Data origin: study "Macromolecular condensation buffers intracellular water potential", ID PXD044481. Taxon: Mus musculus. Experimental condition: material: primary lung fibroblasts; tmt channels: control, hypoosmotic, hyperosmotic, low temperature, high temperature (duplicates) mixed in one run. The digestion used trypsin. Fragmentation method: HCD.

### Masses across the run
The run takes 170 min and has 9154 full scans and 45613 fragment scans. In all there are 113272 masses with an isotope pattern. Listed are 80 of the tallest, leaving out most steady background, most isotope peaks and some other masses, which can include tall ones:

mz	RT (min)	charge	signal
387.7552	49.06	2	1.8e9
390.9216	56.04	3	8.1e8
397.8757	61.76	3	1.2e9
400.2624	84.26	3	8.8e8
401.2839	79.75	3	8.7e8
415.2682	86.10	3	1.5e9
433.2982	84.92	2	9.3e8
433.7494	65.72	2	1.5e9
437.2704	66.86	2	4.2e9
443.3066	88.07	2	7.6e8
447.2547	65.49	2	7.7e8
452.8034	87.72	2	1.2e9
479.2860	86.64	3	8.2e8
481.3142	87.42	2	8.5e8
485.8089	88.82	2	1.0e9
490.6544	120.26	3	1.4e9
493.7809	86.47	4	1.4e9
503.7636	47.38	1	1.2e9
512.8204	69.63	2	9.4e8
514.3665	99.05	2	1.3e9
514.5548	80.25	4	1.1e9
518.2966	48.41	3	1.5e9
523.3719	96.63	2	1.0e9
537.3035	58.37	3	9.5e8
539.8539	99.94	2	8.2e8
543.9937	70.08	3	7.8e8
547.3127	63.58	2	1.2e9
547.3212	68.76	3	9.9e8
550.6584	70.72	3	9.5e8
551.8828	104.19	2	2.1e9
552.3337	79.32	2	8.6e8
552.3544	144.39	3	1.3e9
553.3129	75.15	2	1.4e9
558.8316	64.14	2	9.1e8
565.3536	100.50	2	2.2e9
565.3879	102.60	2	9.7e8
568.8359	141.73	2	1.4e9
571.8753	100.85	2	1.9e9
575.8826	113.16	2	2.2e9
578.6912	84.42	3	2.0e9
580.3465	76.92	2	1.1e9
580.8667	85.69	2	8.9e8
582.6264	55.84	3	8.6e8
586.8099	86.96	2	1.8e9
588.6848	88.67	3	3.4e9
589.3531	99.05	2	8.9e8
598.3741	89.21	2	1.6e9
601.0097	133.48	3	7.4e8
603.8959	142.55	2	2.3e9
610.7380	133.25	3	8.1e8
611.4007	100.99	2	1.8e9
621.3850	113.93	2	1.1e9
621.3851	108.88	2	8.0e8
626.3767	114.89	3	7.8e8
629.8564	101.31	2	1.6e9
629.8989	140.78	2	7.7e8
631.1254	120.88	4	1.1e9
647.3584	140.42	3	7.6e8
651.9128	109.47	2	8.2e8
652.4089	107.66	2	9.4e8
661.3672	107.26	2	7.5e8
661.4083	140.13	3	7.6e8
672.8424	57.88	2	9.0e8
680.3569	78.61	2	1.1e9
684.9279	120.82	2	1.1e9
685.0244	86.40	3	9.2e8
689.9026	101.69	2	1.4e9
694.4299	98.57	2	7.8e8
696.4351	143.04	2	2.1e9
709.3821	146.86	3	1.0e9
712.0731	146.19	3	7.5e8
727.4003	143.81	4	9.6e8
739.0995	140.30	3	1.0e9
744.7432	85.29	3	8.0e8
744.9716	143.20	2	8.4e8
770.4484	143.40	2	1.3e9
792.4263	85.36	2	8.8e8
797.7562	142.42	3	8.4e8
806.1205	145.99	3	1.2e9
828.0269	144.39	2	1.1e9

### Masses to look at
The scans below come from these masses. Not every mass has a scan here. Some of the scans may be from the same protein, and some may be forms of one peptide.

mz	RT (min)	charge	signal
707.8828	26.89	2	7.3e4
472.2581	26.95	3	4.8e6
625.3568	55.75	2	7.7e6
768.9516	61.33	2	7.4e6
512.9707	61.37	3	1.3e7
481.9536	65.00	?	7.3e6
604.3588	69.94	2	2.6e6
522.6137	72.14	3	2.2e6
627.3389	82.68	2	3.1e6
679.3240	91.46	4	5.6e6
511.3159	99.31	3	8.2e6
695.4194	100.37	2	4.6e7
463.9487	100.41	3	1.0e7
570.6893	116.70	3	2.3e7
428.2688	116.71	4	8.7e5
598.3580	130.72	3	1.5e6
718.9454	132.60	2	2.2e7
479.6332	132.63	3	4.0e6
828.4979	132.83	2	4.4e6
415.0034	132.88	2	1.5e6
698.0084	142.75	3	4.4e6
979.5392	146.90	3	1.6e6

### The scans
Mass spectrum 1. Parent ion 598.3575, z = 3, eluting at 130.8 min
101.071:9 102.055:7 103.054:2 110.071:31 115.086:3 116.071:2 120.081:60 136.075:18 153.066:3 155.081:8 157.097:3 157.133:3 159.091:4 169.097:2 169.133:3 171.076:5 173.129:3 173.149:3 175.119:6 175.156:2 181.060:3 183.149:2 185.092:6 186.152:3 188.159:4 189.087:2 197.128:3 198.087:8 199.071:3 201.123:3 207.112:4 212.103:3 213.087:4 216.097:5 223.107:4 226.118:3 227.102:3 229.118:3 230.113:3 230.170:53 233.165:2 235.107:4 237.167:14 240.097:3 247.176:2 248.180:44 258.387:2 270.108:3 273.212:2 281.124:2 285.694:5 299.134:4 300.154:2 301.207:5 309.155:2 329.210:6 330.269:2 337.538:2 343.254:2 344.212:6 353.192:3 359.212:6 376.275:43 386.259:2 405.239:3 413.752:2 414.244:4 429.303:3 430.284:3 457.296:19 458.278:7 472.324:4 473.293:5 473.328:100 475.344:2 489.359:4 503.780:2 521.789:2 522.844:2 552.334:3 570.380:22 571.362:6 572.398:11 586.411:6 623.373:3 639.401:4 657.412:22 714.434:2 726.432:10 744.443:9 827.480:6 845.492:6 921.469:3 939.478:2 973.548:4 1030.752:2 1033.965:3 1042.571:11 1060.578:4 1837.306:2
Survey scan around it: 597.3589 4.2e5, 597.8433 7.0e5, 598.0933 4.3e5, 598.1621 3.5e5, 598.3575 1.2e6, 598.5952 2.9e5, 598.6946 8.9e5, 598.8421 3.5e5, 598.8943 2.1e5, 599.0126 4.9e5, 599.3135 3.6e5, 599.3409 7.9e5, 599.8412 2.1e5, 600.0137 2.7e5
Assignment: (tmt)-NLLSSTQSFIPK(tmt), probability 99%
From: Regulation of nuclear pre-mRNA domain-containing protein 2 (Rprd2, Q6NXI6)
What each peak is:
376.275  y1
473.328  y2
237.167  y2++
586.411  y3
344.212  b1
457.296  b2
570.380  b3
657.412  b4
744.443  b5
845.492  b6
973.548  b7
1060.578  b8
639.401  b4-H2O
726.432  b5-H2O
827.480  b6-H2O
1042.571  b8-H2O
429.303  a2
171.076  int. ST-H2O
173.129  int. LS-CO
189.087  int. ST
198.087  int. QS-H2O
201.123  int. LS
207.112  int. SF-CO
212.103  int. TQ-H2O
216.097  int. QS
230.113  int. TQ
235.107  int. SF
101.071  imm. Q
120.081  imm. F
230.170  cleaved tag

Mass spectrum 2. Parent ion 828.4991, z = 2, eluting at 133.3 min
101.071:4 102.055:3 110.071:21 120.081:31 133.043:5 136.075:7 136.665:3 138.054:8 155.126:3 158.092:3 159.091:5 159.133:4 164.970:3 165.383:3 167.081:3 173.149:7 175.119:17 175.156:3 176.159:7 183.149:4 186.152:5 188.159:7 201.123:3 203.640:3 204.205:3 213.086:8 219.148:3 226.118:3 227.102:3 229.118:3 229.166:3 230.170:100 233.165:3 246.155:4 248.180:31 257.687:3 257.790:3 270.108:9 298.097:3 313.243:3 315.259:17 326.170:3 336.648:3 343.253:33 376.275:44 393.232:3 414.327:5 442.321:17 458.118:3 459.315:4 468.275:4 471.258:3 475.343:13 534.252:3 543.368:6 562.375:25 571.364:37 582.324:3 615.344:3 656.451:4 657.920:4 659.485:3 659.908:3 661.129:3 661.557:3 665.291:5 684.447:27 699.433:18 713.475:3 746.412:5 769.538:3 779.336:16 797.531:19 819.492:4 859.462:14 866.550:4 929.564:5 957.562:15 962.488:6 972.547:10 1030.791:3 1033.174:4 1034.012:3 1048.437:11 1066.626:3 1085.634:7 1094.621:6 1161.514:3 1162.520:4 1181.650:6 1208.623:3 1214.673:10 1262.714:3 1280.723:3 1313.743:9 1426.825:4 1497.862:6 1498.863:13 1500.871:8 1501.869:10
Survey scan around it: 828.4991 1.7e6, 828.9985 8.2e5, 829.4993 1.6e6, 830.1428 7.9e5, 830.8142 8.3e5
Assignment: (tmt)-LVELLC(cam)HSVK(tmt), probability 99%
From: Podocalyxin (Podxl, Q9R0M4)
What each peak is:
376.275  y1
475.343  y2
562.375  y3
699.433  y4
859.462  y5
972.547  y6
1085.634  y7
1214.673  y8
1313.743  y9
343.253  b1
442.321  b2
571.364  b3
684.447  b4
797.531  b5
957.562  b6
1094.621  b7
1181.650  b8
1280.723  b9
582.324  b8-H2O++
1262.714  b9-H2O
315.259  a1
414.327  a2
543.368  a3
656.451  a4
769.538  a5
929.564  a6
1066.626  a7
819.492  precursor-H2O++
201.123  int. VE-CO
229.118  int. VE
298.097  int. C(cam)H
102.055  imm. E
110.071  imm. H
133.043  imm. C(cam)
230.170  cleaved tag

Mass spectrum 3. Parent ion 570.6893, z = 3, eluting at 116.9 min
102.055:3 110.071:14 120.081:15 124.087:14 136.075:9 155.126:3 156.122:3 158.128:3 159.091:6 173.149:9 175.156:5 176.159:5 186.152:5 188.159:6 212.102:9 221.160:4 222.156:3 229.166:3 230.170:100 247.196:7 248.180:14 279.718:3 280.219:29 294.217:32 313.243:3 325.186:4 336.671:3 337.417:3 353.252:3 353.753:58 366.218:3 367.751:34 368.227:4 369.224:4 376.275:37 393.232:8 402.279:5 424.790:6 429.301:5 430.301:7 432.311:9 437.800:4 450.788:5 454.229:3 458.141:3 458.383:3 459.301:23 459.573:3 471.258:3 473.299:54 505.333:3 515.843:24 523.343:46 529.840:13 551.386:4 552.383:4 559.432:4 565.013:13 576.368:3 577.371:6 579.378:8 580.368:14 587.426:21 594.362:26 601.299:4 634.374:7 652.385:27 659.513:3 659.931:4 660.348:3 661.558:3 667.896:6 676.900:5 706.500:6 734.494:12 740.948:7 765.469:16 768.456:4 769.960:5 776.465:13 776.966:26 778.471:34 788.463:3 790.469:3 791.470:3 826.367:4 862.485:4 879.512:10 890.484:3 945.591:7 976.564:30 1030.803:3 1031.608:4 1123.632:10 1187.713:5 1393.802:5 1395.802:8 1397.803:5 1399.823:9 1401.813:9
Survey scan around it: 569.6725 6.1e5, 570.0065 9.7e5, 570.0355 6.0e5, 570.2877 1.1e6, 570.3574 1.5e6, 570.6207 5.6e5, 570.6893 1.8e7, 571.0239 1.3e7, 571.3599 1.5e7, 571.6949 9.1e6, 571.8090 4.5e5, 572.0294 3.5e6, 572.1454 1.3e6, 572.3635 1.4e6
Assignment: (tmt)-K(tmt)FPNLEFK(tmt), probability 99%
From: Porphobilinogen deaminase (Hmbs, Q99L41)
What each peak is:
376.275  y1
523.343  y2
652.385  y3
765.469  y4
879.512  y5
976.564  y6
1123.632  y7
587.426  b1
294.217  b1++
734.494  b2
367.751  b2++
945.591  b4
473.299  b4++
529.840  b5++
1187.713  b6
594.362  b6++
667.896  b7++
505.333  y2-H2O
634.374  y3-H2O
862.485  y5-NH3
559.432  a1
706.500  a2
565.013  precursor-NH3+++
325.186  int. PNL
454.229  int. PNLE
601.299  int. PNLEF
102.055  imm. E
120.081  imm. F
230.170  cleaved tag

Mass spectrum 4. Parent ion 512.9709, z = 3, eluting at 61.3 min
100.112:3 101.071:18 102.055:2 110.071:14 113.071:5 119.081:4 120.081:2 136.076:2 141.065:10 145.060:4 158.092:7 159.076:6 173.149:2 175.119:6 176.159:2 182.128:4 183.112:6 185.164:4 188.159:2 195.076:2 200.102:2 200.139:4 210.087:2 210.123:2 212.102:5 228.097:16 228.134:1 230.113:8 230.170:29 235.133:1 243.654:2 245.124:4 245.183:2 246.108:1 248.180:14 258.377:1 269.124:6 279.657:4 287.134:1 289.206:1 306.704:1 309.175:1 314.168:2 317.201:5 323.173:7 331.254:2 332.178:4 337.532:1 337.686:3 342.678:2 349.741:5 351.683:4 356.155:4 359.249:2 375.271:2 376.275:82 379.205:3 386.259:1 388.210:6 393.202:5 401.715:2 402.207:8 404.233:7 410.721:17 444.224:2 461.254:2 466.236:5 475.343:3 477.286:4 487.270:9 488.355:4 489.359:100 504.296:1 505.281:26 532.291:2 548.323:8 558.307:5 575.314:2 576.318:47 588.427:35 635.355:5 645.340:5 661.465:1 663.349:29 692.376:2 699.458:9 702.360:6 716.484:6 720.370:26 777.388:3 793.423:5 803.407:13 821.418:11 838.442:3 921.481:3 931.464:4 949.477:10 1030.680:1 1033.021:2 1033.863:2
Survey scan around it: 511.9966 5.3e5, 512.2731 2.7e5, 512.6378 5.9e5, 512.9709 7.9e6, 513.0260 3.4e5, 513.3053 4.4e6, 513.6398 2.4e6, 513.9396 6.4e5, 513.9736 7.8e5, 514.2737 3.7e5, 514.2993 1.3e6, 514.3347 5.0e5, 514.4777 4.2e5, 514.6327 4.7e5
Assignment: (tmt)-SSTASGTQVLK(tmt), probability 99%
From: Integrin alpha-5 (Itga5, P11688)
What each peak is:
376.275  y1
489.359  y2
245.183  y2++
588.427  y3
716.484  y4
317.201  b1
404.233  b2
505.281  b3
576.318  b4
663.349  b5
720.370  b6
821.418  b7
949.477  b8
359.249  y1-NH3
699.458  y4-NH3
487.270  b3-H2O
558.307  b4-H2O
645.340  b5-H2O
702.360  b6-H2O
803.407  b7-H2O
931.464  b8-H2O
289.206  a1
477.286  a3
548.323  a4
635.355  a5
692.376  a6
793.423  a7
921.481  a8
141.065  int. AS-H2O
145.060  int. SG
159.076  int. AS
200.139  int. QV-CO
212.102  int. TQ-H2O
228.097  int. SGT-H2O
228.134  int. QV
230.113  int. TQ
246.108  int. SGT
269.124  int. GTQ-H2O
287.134  int. GTQ
101.071  imm. Q
230.170  cleaved tag

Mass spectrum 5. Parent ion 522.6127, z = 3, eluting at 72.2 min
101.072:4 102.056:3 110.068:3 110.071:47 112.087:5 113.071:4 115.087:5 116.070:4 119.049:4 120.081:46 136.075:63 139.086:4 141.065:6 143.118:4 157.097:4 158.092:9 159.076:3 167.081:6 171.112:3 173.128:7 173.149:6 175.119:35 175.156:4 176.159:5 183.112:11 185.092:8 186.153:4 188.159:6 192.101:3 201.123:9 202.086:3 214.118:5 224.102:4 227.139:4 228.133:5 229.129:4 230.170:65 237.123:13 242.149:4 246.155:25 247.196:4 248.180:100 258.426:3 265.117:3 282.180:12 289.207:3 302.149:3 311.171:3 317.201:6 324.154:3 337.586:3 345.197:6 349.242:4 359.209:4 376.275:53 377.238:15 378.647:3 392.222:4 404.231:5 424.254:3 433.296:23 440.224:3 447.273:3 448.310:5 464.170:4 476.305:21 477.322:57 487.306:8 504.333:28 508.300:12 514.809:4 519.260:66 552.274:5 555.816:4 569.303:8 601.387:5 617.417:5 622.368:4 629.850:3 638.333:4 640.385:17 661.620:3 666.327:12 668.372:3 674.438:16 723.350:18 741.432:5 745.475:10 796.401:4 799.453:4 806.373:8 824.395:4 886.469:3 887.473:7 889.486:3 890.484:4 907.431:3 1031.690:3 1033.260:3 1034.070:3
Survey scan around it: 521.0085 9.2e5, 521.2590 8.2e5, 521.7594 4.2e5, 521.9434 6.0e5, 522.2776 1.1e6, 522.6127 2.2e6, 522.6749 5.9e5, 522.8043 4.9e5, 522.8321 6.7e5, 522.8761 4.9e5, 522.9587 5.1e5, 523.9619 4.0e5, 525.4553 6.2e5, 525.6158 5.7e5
Assignment: (tmt)-SSDFGTTYTK(tmt) via the M+1 peak, probability 99%
From: VPS10 domain-containing receptor SorCS2 (Sorcs2, Q9EPR5)
What each peak is:
376.275  y1
477.322  y2
640.385  y3
741.432  y4
317.201  b1
404.231  b2
519.260  b3
666.327  b4
723.350  b5
824.395  b6
907.431  b7-H2O
289.207  a1
638.333  a4
796.401  a6
120.081  imm. F
136.075  imm. Y
230.170  cleaved tag

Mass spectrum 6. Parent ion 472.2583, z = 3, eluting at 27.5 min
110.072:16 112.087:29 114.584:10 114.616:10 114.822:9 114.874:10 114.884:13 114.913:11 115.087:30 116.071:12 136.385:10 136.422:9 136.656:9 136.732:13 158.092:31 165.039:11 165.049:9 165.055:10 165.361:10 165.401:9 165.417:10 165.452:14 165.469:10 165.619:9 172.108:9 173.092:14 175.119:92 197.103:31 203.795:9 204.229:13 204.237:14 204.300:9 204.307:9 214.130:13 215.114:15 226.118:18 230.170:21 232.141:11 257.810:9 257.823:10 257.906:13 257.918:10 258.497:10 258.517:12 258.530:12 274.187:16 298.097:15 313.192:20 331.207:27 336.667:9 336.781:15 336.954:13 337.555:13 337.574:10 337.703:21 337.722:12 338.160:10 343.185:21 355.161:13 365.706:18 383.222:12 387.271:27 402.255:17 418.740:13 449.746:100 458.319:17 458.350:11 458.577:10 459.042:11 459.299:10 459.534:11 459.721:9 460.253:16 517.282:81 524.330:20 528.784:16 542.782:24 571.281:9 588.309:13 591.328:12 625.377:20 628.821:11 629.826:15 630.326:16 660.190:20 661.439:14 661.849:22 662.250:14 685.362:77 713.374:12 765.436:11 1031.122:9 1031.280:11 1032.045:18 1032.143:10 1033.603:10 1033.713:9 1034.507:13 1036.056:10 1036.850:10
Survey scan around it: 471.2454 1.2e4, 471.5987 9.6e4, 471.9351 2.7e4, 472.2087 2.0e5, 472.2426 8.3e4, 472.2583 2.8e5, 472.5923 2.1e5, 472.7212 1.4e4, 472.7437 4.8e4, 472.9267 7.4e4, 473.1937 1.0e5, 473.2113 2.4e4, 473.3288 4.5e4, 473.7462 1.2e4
Assignment: (tmt)-TADGRPQEVGR, probability 99%
From: Integrin alpha-5 (Itga5, P11688)
What each peak is:
175.119  y1
232.141  y2
331.207  y3
460.253  y4
588.309  y5
685.362  y6
343.185  y6++
449.746  y8++
402.255  b2
517.282  b3
365.706  b5++
542.782  b8++
158.092  y1-NH3
214.130  y2-H2O
215.114  y2-NH3
571.281  y5-NH3
713.374  b5-NH3
355.161  int. PQE
112.087  imm. R-NH3
230.170  cleaved tag

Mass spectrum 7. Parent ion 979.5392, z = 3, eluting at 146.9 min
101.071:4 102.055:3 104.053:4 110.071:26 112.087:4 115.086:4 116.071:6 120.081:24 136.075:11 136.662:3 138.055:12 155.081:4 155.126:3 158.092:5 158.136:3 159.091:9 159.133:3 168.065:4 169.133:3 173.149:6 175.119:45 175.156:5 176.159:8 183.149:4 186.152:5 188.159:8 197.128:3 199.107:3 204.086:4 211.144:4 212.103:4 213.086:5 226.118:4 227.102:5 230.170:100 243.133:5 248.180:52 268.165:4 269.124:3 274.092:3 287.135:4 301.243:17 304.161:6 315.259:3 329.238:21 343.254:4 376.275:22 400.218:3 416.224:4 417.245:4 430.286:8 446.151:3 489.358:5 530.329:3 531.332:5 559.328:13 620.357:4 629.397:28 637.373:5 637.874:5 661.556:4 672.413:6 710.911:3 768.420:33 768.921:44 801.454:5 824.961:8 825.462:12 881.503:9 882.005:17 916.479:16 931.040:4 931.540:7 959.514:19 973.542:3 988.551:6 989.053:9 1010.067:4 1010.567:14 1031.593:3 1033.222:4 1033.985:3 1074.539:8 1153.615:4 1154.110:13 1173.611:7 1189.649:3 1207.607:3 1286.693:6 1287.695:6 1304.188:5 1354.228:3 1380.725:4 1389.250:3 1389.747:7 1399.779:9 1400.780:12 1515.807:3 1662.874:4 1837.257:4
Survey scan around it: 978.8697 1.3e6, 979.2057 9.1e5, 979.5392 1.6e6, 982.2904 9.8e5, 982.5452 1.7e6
Assignment: (tmt)-VTELEDK(tmt)FDLLVDTNDVILER via the M+2 peak, probability 99%
From: Exosome complex component 10 (Exosc10, P56960)
What each peak is:
175.119  y1
304.161  y2
417.245  y3
530.329  y4
629.397  y5
959.514  y8
1074.539  y9
1173.611  y10
1286.693  y11
1399.779  y12
1010.067  y15++
329.238  b1
430.286  b2
559.328  b3
672.413  b4
801.454  b5
916.479  b6
637.373  b7++
710.911  b8++
768.420  b9++
824.961  b10++
881.503  b11++
931.040  b12++
988.551  b13++
1153.615  b16++
158.092  y1-NH3
287.135  y2-NH3
400.218  y3-NH3
301.243  a1
531.332  a3
446.151  int. DTND
620.357  int. DK(tmt)F
102.055  imm. E
112.087  imm. R-NH3
120.081  imm. F
230.170  cleaved tag
637.874  b7++ isotope
768.921  b9++ isotope
825.462  b10++ isotope
882.005  b11++ isotope
931.540  b12++ isotope
989.053  b13++ isotope
1010.567  y15++ isotope
1154.110  b16++ isotope
1287.695  y11 isotope
1400.780  y12 isotope

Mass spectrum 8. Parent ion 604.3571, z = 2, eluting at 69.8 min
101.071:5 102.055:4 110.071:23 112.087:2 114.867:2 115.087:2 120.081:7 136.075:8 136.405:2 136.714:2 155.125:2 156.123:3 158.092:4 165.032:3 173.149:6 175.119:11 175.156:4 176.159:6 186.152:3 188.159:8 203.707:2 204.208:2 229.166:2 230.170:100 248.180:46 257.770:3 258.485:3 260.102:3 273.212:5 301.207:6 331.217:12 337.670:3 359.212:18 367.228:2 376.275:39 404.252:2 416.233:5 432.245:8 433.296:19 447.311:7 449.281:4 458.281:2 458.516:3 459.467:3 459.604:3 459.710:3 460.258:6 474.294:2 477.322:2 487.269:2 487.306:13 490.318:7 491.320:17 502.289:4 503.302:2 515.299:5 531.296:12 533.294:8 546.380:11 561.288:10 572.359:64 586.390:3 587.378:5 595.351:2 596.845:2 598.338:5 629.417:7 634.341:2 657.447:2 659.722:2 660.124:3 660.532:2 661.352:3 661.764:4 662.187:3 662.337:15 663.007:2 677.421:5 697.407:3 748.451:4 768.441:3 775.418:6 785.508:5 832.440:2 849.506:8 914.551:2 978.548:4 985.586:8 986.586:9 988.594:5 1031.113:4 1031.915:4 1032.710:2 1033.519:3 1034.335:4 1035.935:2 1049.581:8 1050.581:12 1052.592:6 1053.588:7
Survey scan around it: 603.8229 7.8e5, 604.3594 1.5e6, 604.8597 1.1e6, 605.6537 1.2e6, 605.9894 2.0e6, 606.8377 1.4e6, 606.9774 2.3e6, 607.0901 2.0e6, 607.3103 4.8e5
Assignment: (tmt)-ETAMIGK(tmt), probability 99%
From: Striatin (Strn, O55106)
What each peak is:
376.275  y1
433.296  y2
546.380  y3
677.421  y4
748.451  y5
849.506  y6
359.212  b1
460.258  b2
531.296  b3
662.337  b4
775.418  b5
832.440  b6
331.217  a1
503.302  a3
634.341  a4
595.351  precursor-H2O++
102.055  imm. E
230.170  cleaved tag

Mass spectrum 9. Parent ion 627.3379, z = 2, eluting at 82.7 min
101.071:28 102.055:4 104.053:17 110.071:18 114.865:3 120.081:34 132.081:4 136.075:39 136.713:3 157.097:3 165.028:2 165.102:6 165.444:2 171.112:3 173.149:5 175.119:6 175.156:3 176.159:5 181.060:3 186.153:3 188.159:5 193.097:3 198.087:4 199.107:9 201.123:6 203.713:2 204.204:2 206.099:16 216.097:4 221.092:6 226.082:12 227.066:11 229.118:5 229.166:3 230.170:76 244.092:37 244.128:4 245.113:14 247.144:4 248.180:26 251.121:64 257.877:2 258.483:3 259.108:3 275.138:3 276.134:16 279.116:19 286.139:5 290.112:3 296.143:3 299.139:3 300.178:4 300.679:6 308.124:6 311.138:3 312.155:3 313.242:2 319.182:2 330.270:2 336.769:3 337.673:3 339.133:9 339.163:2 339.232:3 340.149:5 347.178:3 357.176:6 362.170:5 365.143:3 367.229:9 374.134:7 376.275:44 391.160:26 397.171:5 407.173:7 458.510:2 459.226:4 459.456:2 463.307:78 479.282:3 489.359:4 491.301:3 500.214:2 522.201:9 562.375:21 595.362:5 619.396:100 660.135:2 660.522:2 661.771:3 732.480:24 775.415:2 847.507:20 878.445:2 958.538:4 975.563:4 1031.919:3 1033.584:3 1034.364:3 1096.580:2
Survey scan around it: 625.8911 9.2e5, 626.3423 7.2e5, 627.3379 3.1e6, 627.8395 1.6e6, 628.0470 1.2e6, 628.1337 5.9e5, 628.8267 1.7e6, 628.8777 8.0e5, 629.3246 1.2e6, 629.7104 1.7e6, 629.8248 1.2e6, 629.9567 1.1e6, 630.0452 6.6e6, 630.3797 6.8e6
Assignment: MFQDIGVSK(tmt), probability 99%
From: Cullin-1 (Cul1, Q9WTX6)
What each peak is:
376.275  y1
463.307  y2
562.375  y3
619.396  y4
732.480  y5
847.507  y6
975.563  y7
279.116  b2
407.173  b3
522.201  b4
958.538  y7-NH3
479.282  y7-H2O++
251.121  a2
157.097  int. GV
171.112  int. IG
201.123  int. DI-CO
216.097  int. QD-CO
229.118  int. DI
244.092  int. QD
244.128  int. GVS
276.134  int. FQ
286.139  int. DIG
357.176  int. QDI
391.160  int. FQD
101.071  imm. Q
104.053  imm. M
120.081  imm. F
230.170  cleaved tag

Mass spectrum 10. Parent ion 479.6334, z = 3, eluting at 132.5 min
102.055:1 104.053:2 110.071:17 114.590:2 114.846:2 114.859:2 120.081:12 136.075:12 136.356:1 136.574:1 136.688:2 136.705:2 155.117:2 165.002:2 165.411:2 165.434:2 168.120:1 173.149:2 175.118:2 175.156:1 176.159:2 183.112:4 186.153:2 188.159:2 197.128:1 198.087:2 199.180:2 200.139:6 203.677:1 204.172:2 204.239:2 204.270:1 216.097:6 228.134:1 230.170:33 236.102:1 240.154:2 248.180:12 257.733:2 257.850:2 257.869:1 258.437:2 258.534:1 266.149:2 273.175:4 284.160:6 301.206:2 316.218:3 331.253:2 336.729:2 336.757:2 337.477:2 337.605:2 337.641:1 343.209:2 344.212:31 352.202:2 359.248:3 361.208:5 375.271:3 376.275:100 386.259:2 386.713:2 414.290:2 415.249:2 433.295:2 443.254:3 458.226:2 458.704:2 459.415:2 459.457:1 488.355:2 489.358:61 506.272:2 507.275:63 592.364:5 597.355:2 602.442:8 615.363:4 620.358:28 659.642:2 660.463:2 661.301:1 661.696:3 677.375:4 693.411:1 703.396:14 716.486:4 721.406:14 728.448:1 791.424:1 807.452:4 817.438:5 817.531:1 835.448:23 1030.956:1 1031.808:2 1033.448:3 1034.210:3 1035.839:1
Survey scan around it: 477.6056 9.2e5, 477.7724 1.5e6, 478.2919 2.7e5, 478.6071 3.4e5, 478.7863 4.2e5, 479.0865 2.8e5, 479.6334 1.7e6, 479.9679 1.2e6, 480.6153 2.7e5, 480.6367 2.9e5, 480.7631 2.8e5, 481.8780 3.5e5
Assignment: (tmt)-NYLTNLLK(tmt), probability 99%
From: Cullin-1 (Cul1, Q9WTX6)
What each peak is:
376.275  y1
489.358  y2
602.442  y3
716.486  y4
817.531  y5
344.212  b1
507.275  b2
620.358  b3
721.406  b4
835.448  b5
359.248  y1-NH3
703.396  b4-H2O
817.438  b5-H2O
316.218  a1
592.364  a3
693.411  a4
807.452  a5
198.087  int. TN-H2O
200.139  int. NL-CO
216.097  int. TN
228.134  int. NL
136.075  imm. Y
230.170  cleaved tag

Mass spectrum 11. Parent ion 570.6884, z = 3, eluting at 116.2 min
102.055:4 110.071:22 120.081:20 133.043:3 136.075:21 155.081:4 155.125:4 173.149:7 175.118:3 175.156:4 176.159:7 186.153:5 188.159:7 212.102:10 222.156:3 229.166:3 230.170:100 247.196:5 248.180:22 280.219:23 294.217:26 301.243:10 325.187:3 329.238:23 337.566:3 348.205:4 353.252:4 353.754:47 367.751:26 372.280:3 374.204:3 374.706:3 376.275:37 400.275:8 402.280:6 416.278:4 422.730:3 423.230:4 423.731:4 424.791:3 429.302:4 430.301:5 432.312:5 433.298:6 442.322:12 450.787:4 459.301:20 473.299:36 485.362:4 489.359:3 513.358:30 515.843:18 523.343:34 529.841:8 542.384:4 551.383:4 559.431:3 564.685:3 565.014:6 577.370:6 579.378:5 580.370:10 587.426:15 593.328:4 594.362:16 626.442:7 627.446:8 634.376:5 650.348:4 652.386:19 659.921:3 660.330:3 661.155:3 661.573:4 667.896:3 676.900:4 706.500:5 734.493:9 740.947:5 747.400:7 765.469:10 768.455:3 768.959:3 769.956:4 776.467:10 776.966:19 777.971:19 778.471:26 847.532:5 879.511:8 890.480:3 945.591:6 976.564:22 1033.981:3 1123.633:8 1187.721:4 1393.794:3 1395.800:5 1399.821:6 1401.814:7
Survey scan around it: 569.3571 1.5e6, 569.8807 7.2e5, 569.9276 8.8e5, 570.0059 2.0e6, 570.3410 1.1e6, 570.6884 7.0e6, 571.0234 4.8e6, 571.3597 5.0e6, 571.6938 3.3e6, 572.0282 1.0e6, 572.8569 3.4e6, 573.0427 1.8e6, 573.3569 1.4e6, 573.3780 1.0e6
The same precursor as scan 3. The peaks in common include that scan's b7++, y1, y2, y3, y4, y5, y6 and y7.
Assignment: (tmt)-K(tmt)FPNLEFK(tmt), probability 99%
From: Porphobilinogen deaminase (Hmbs, Q99L41)
What each peak is:
376.275  y1
523.343  y2
652.386  y3
765.469  y4
879.511  y5
976.564  y6
1123.633  y7
587.426  b1
294.217  b1++
734.493  b2
367.751  b2++
416.278  b3++
945.591  b4
473.299  b4++
529.841  b5++
1187.721  b6
594.362  b6++
667.896  b7++
634.376  y3-H2O
559.431  a1
706.500  a2
564.685  precursor-H2O+++
565.014  precursor-NH3+++
325.187  int. PNL
102.055  imm. E
120.081  imm. F
230.170  cleaved tag

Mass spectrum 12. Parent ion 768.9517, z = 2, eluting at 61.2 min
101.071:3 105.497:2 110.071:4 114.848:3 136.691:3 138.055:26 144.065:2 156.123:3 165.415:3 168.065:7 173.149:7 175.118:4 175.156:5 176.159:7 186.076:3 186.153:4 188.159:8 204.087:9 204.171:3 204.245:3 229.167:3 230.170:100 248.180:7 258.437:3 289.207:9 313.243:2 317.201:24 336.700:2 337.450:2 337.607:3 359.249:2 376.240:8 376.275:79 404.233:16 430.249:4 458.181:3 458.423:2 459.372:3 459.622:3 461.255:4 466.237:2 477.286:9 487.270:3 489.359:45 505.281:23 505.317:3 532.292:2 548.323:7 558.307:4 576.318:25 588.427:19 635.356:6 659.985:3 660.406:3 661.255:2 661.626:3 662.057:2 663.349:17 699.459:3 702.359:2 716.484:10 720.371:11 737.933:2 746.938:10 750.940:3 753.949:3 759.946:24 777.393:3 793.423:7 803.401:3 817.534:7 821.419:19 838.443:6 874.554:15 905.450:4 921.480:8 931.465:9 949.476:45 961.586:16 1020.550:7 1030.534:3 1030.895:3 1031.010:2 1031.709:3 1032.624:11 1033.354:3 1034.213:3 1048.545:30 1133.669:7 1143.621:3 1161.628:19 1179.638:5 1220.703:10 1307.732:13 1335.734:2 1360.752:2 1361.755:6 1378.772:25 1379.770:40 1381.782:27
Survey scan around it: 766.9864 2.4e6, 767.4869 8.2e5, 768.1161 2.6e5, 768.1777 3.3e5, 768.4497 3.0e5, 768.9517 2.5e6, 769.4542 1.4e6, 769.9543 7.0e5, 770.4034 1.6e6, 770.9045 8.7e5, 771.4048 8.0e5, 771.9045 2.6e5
The same neutral mass as scan 4, in a different charge state and at about the same time. Shared peaks include scan 4's b5, b6, b7, b8, y1, y2, y3 and y4.
Assignment: (tmt)-SSTASGTQVLK(tmt), probability 99%
From: Integrin alpha-5 (Itga5, P11688)
What each peak is:
376.275  y1
489.359  y2
588.427  y3
716.484  y4
817.534  y5
874.554  y6
961.586  y7
1032.624  y8
1133.669  y9
1220.703  y10
317.201  b1
404.233  b2
505.281  b3
576.318  b4
663.349  b5
720.371  b6
821.419  b7
949.476  b8
1048.545  b9
1161.628  b10
359.249  y1-NH3
699.459  y4-NH3
487.270  b3-H2O
558.307  b4-H2O
702.359  b6-H2O
803.401  b7-H2O
931.465  b8-H2O
1030.534  b9-H2O
1143.621  b10-H2O
289.207  a1
376.240  a2
477.286  a3
548.323  a4
635.356  a5
793.423  a7
921.480  a8
1020.550  a9
759.946  precursor-H2O++
101.071  imm. Q
230.170  cleaved tag

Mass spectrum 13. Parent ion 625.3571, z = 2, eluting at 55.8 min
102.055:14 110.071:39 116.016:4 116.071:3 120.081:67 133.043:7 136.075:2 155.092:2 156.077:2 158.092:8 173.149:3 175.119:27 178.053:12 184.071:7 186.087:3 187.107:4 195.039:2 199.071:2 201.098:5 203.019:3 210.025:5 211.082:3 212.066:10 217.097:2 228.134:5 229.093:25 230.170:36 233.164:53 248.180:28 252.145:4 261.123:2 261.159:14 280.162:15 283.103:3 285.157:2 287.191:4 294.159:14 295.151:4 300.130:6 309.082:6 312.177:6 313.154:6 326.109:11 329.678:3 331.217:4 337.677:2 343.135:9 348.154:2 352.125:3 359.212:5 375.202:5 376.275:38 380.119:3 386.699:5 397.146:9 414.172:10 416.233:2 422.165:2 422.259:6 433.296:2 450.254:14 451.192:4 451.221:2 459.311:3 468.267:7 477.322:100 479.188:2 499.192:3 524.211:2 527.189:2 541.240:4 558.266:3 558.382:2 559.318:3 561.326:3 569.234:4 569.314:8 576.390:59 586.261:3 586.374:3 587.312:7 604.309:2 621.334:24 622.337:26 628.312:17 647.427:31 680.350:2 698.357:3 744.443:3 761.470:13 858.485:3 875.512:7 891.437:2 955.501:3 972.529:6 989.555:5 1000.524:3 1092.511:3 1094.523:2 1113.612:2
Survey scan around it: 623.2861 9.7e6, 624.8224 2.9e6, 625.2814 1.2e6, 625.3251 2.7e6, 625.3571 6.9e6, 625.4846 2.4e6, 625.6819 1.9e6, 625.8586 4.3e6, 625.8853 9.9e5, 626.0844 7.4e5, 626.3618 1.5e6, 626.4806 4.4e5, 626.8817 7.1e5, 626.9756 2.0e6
Assignment: FINNNAVTK(tmt), probability 99%
From: Cullin-1 (Cul1, Q9WTX6)
What each peak is:
376.275  y1
477.322  y2
576.390  y3
647.427  y4
761.470  y5
875.512  y6
989.555  y7
261.159  b2
375.202  b3
459.311  y2-H2O
558.382  y3-H2O
744.443  y5-NH3
858.485  y6-NH3
972.529  y7-NH3
586.261  b5-NH3
233.164  a2
158.092  int. NA-CO
186.087  int. NA
201.098  int. NN-CO
228.134  int. IN
229.093  int. NN
285.157  int. NAV
300.130  int. NNA
343.135  int. NNN
414.172  int. NNNA
120.081  imm. F
230.170  cleaved tag

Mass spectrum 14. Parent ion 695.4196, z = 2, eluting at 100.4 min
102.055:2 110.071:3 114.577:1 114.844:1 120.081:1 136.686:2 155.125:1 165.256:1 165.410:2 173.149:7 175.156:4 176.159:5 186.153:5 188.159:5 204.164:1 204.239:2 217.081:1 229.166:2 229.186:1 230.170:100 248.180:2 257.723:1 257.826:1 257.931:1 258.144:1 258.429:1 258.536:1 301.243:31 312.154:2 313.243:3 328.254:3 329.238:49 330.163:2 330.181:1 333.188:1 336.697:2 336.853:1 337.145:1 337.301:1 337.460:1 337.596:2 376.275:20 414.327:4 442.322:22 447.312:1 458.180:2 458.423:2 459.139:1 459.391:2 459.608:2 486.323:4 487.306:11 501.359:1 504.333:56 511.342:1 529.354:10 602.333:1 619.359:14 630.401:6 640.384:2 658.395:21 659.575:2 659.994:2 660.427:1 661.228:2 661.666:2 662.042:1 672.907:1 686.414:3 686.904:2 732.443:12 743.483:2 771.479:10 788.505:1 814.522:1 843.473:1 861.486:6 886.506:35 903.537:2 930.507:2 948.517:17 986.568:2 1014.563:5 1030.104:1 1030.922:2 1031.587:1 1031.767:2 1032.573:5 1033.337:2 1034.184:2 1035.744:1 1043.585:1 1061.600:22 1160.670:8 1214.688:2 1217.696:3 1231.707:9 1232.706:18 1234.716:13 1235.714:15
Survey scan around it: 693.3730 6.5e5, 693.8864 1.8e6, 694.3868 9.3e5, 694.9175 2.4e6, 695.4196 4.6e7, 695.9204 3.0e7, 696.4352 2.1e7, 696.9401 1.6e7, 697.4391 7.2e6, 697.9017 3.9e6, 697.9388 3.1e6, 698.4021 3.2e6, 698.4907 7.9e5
Assignment: (tmt)-VLSELDQK(tmt), probability 99%
From: Tyrosine-protein phosphatase non-receptor type 23 (Ptpn23, Q6PB44)
What each peak is:
376.275  y1
504.333  y2
619.359  y3
732.443  y4
861.486  y5
948.517  y6
1061.600  y7
329.238  b1
442.322  b2
529.354  b3
658.395  b4
771.479  b5
886.506  b6
1014.563  b7
486.323  y2-H2O
487.306  y2-NH3
602.333  y3-NH3
843.473  y5-H2O
930.507  y6-H2O
1043.585  y7-H2O
511.342  b3-H2O
640.384  b4-H2O
301.243  a1
414.327  a2
501.359  a3
630.401  a4
743.483  a5
986.568  a7
686.414  precursor-H2O++
686.904  precursor-NH3++
217.081  int. SE
312.154  int. LSE-H2O
330.163  int. LSE
102.055  imm. E
230.170  cleaved tag

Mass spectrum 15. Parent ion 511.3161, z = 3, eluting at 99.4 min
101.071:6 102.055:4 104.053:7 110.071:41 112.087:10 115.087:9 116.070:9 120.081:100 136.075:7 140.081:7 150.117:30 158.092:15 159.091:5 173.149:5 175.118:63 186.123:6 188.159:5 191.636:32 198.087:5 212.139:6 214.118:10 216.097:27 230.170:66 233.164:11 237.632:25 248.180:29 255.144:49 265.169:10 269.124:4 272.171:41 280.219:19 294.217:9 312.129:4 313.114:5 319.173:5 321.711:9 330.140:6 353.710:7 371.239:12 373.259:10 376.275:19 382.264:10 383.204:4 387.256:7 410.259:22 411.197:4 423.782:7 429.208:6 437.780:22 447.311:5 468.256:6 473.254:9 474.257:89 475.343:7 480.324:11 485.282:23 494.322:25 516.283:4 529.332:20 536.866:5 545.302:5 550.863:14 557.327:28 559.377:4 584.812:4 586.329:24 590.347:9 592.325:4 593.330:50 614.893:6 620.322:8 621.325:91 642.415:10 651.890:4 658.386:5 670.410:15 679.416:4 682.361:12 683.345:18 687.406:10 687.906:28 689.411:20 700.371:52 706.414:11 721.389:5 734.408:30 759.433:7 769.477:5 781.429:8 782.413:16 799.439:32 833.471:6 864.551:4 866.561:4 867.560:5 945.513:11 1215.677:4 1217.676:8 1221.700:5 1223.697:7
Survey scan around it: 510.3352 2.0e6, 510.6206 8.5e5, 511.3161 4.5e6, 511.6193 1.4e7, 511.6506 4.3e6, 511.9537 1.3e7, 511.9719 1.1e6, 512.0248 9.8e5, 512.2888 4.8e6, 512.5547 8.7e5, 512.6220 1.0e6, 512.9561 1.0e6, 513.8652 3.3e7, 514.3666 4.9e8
Assignment: (tmt)-K(tmt)WTLLQER, probability 90%
From: VPS10 domain-containing receptor SorCS2 (Sorcs2, Q9EPR5)
What each peak is:
175.118  y1
545.302  y4
658.386  y5
759.433  y6
945.513  y7
294.217  b1++
387.256  b2++
437.780  b3++
494.322  b4++
550.863  b5++
614.893  b6++
679.416  b7++
158.092  y1-NH3
670.410  b7-H2O++
101.071  imm. Q
102.055  imm. E
112.087  imm. R-NH3
159.091  imm. W
230.170  cleaved tag
Further peaks fit a co-eluting peptide: (tmt)-PM(ox)FIVNTNVPR, charge 3, m/z 511.62; its peaks: y2 272.171, y3 371.239, b2 474.257, y4 485.282, y5 586.329, b3 621.325, y6 700.371, b4 734.408, y7 799.439, b5 833.471

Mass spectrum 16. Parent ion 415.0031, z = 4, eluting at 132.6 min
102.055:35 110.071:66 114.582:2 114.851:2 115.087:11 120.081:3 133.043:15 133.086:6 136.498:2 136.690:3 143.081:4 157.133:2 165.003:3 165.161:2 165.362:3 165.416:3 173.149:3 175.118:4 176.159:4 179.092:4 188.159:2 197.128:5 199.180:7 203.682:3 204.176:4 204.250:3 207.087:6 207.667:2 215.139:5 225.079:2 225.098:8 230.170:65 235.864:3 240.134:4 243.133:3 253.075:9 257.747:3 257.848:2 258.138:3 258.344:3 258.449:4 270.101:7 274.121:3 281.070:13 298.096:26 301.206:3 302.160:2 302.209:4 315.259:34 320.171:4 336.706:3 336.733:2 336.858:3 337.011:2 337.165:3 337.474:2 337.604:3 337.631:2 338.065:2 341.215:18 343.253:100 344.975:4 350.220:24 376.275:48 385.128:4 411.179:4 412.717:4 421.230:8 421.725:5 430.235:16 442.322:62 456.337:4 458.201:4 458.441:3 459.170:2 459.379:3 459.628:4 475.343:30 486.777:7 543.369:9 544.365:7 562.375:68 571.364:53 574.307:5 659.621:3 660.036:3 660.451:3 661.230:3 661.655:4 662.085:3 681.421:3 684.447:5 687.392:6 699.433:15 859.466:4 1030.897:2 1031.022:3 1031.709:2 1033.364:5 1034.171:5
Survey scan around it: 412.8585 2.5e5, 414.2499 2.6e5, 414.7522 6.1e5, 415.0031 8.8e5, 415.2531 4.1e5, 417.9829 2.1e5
Assignment: (tmt)-LVELLC(cam)HSVK(tmt) via the M+1 peak, probability 99%
From: Podocalyxin (Podxl, Q9R0M4)
What each peak is:
376.275  y1
475.343  y2
562.375  y3
699.433  y4
350.220  y4++
859.466  y5
430.235  y5++
486.777  y6++
343.253  b1
442.322  b2
571.364  b3
684.447  b4
544.365  y3-H2O
681.421  y4-H2O
341.215  y4-H2O++
421.230  y5-H2O++
421.725  y5-NH3++
315.259  a1
543.369  a3
207.087  int. HS-H2O
215.139  int. EL-CO
225.098  int. HS
243.133  int. EL
270.101  int. C(cam)H-CO
274.121  int. LC(cam)
298.096  int. C(cam)H
385.128  int. C(cam)HS
411.179  int. LC(cam)H
102.055  imm. E
110.071  imm. H
133.043  imm. C(cam)
230.170  cleaved tag

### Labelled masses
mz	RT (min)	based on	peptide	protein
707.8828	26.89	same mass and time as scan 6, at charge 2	(tmt)-TADGRPQEVGR	Itga5
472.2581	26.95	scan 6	(tmt)-TADGRPQEVGR	Itga5
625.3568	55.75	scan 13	FINNNAVTK(tmt)	Cul1
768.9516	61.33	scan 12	(tmt)-SSTASGTQVLK(tmt)	Itga5
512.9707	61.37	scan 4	(tmt)-SSTASGTQVLK(tmt)	Itga5
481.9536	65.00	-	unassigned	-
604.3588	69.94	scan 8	(tmt)-ETAMIGK(tmt)	Strn
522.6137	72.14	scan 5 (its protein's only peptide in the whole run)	(tmt)-SSDFGTTYTK(tmt) via the M+1 peak	Sorcs2 (rests on one peptide)
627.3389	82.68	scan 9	MFQDIGVSK(tmt)	Cul1
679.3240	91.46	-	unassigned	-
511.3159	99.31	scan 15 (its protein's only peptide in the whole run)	(tmt)-K(tmt)WTLLQER	Sorcs2 (rests on one peptide)
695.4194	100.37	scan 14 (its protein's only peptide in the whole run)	(tmt)-VLSELDQK(tmt)	Ptpn23 (rests on one peptide)
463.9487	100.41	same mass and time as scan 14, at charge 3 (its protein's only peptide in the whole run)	(tmt)-VLSELDQK(tmt)	Ptpn23 (rests on one peptide)
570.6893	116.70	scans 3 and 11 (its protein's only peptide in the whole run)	(tmt)-K(tmt)FPNLEFK(tmt)	Hmbs (rests on one peptide)
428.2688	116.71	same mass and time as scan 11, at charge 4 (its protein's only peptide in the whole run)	(tmt)-K(tmt)FPNLEFK(tmt)	Hmbs (rests on one peptide)
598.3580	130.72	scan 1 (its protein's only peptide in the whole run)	(tmt)-NLLSSTQSFIPK(tmt)	Rprd2 (rests on one peptide)
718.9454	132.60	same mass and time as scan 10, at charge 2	(tmt)-NYLTNLLK(tmt)	Cul1
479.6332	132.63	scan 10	(tmt)-NYLTNLLK(tmt)	Cul1
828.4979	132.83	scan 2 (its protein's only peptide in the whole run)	(tmt)-LVELLC(cam)HSVK(tmt)	Podxl (rests on one peptide)
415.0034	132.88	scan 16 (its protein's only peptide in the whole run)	(tmt)-LVELLC(cam)HSVK(tmt) via the M+1 peak	Podxl (rests on one peptide)
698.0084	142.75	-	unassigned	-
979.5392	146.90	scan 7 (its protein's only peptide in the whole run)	(tmt)-VTELEDK(tmt)FDLLVDTNDVILER via the M+2 peak	Exosc10 (rests on one peptide)

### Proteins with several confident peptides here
- Scans 4, 6 and 12: 2 peptides of Integrin alpha-5 (Itga5, P11688). These scans cover residues 357-367 and 904-914 of its 1053 residues.
- Scans 5 and 15: 2 peptides of VPS10 domain-containing receptor SorCS2 (Sorcs2, Q9EPR5). These scans cover residues 184-193 and 281-288 of its 1159 residues.
- Scans 9, 10 and 13: 3 peptides of Cullin-1 (Cul1, Q9WTX6). These scans cover residues 98-105, 402-410 and 507-515 of its 776 residues.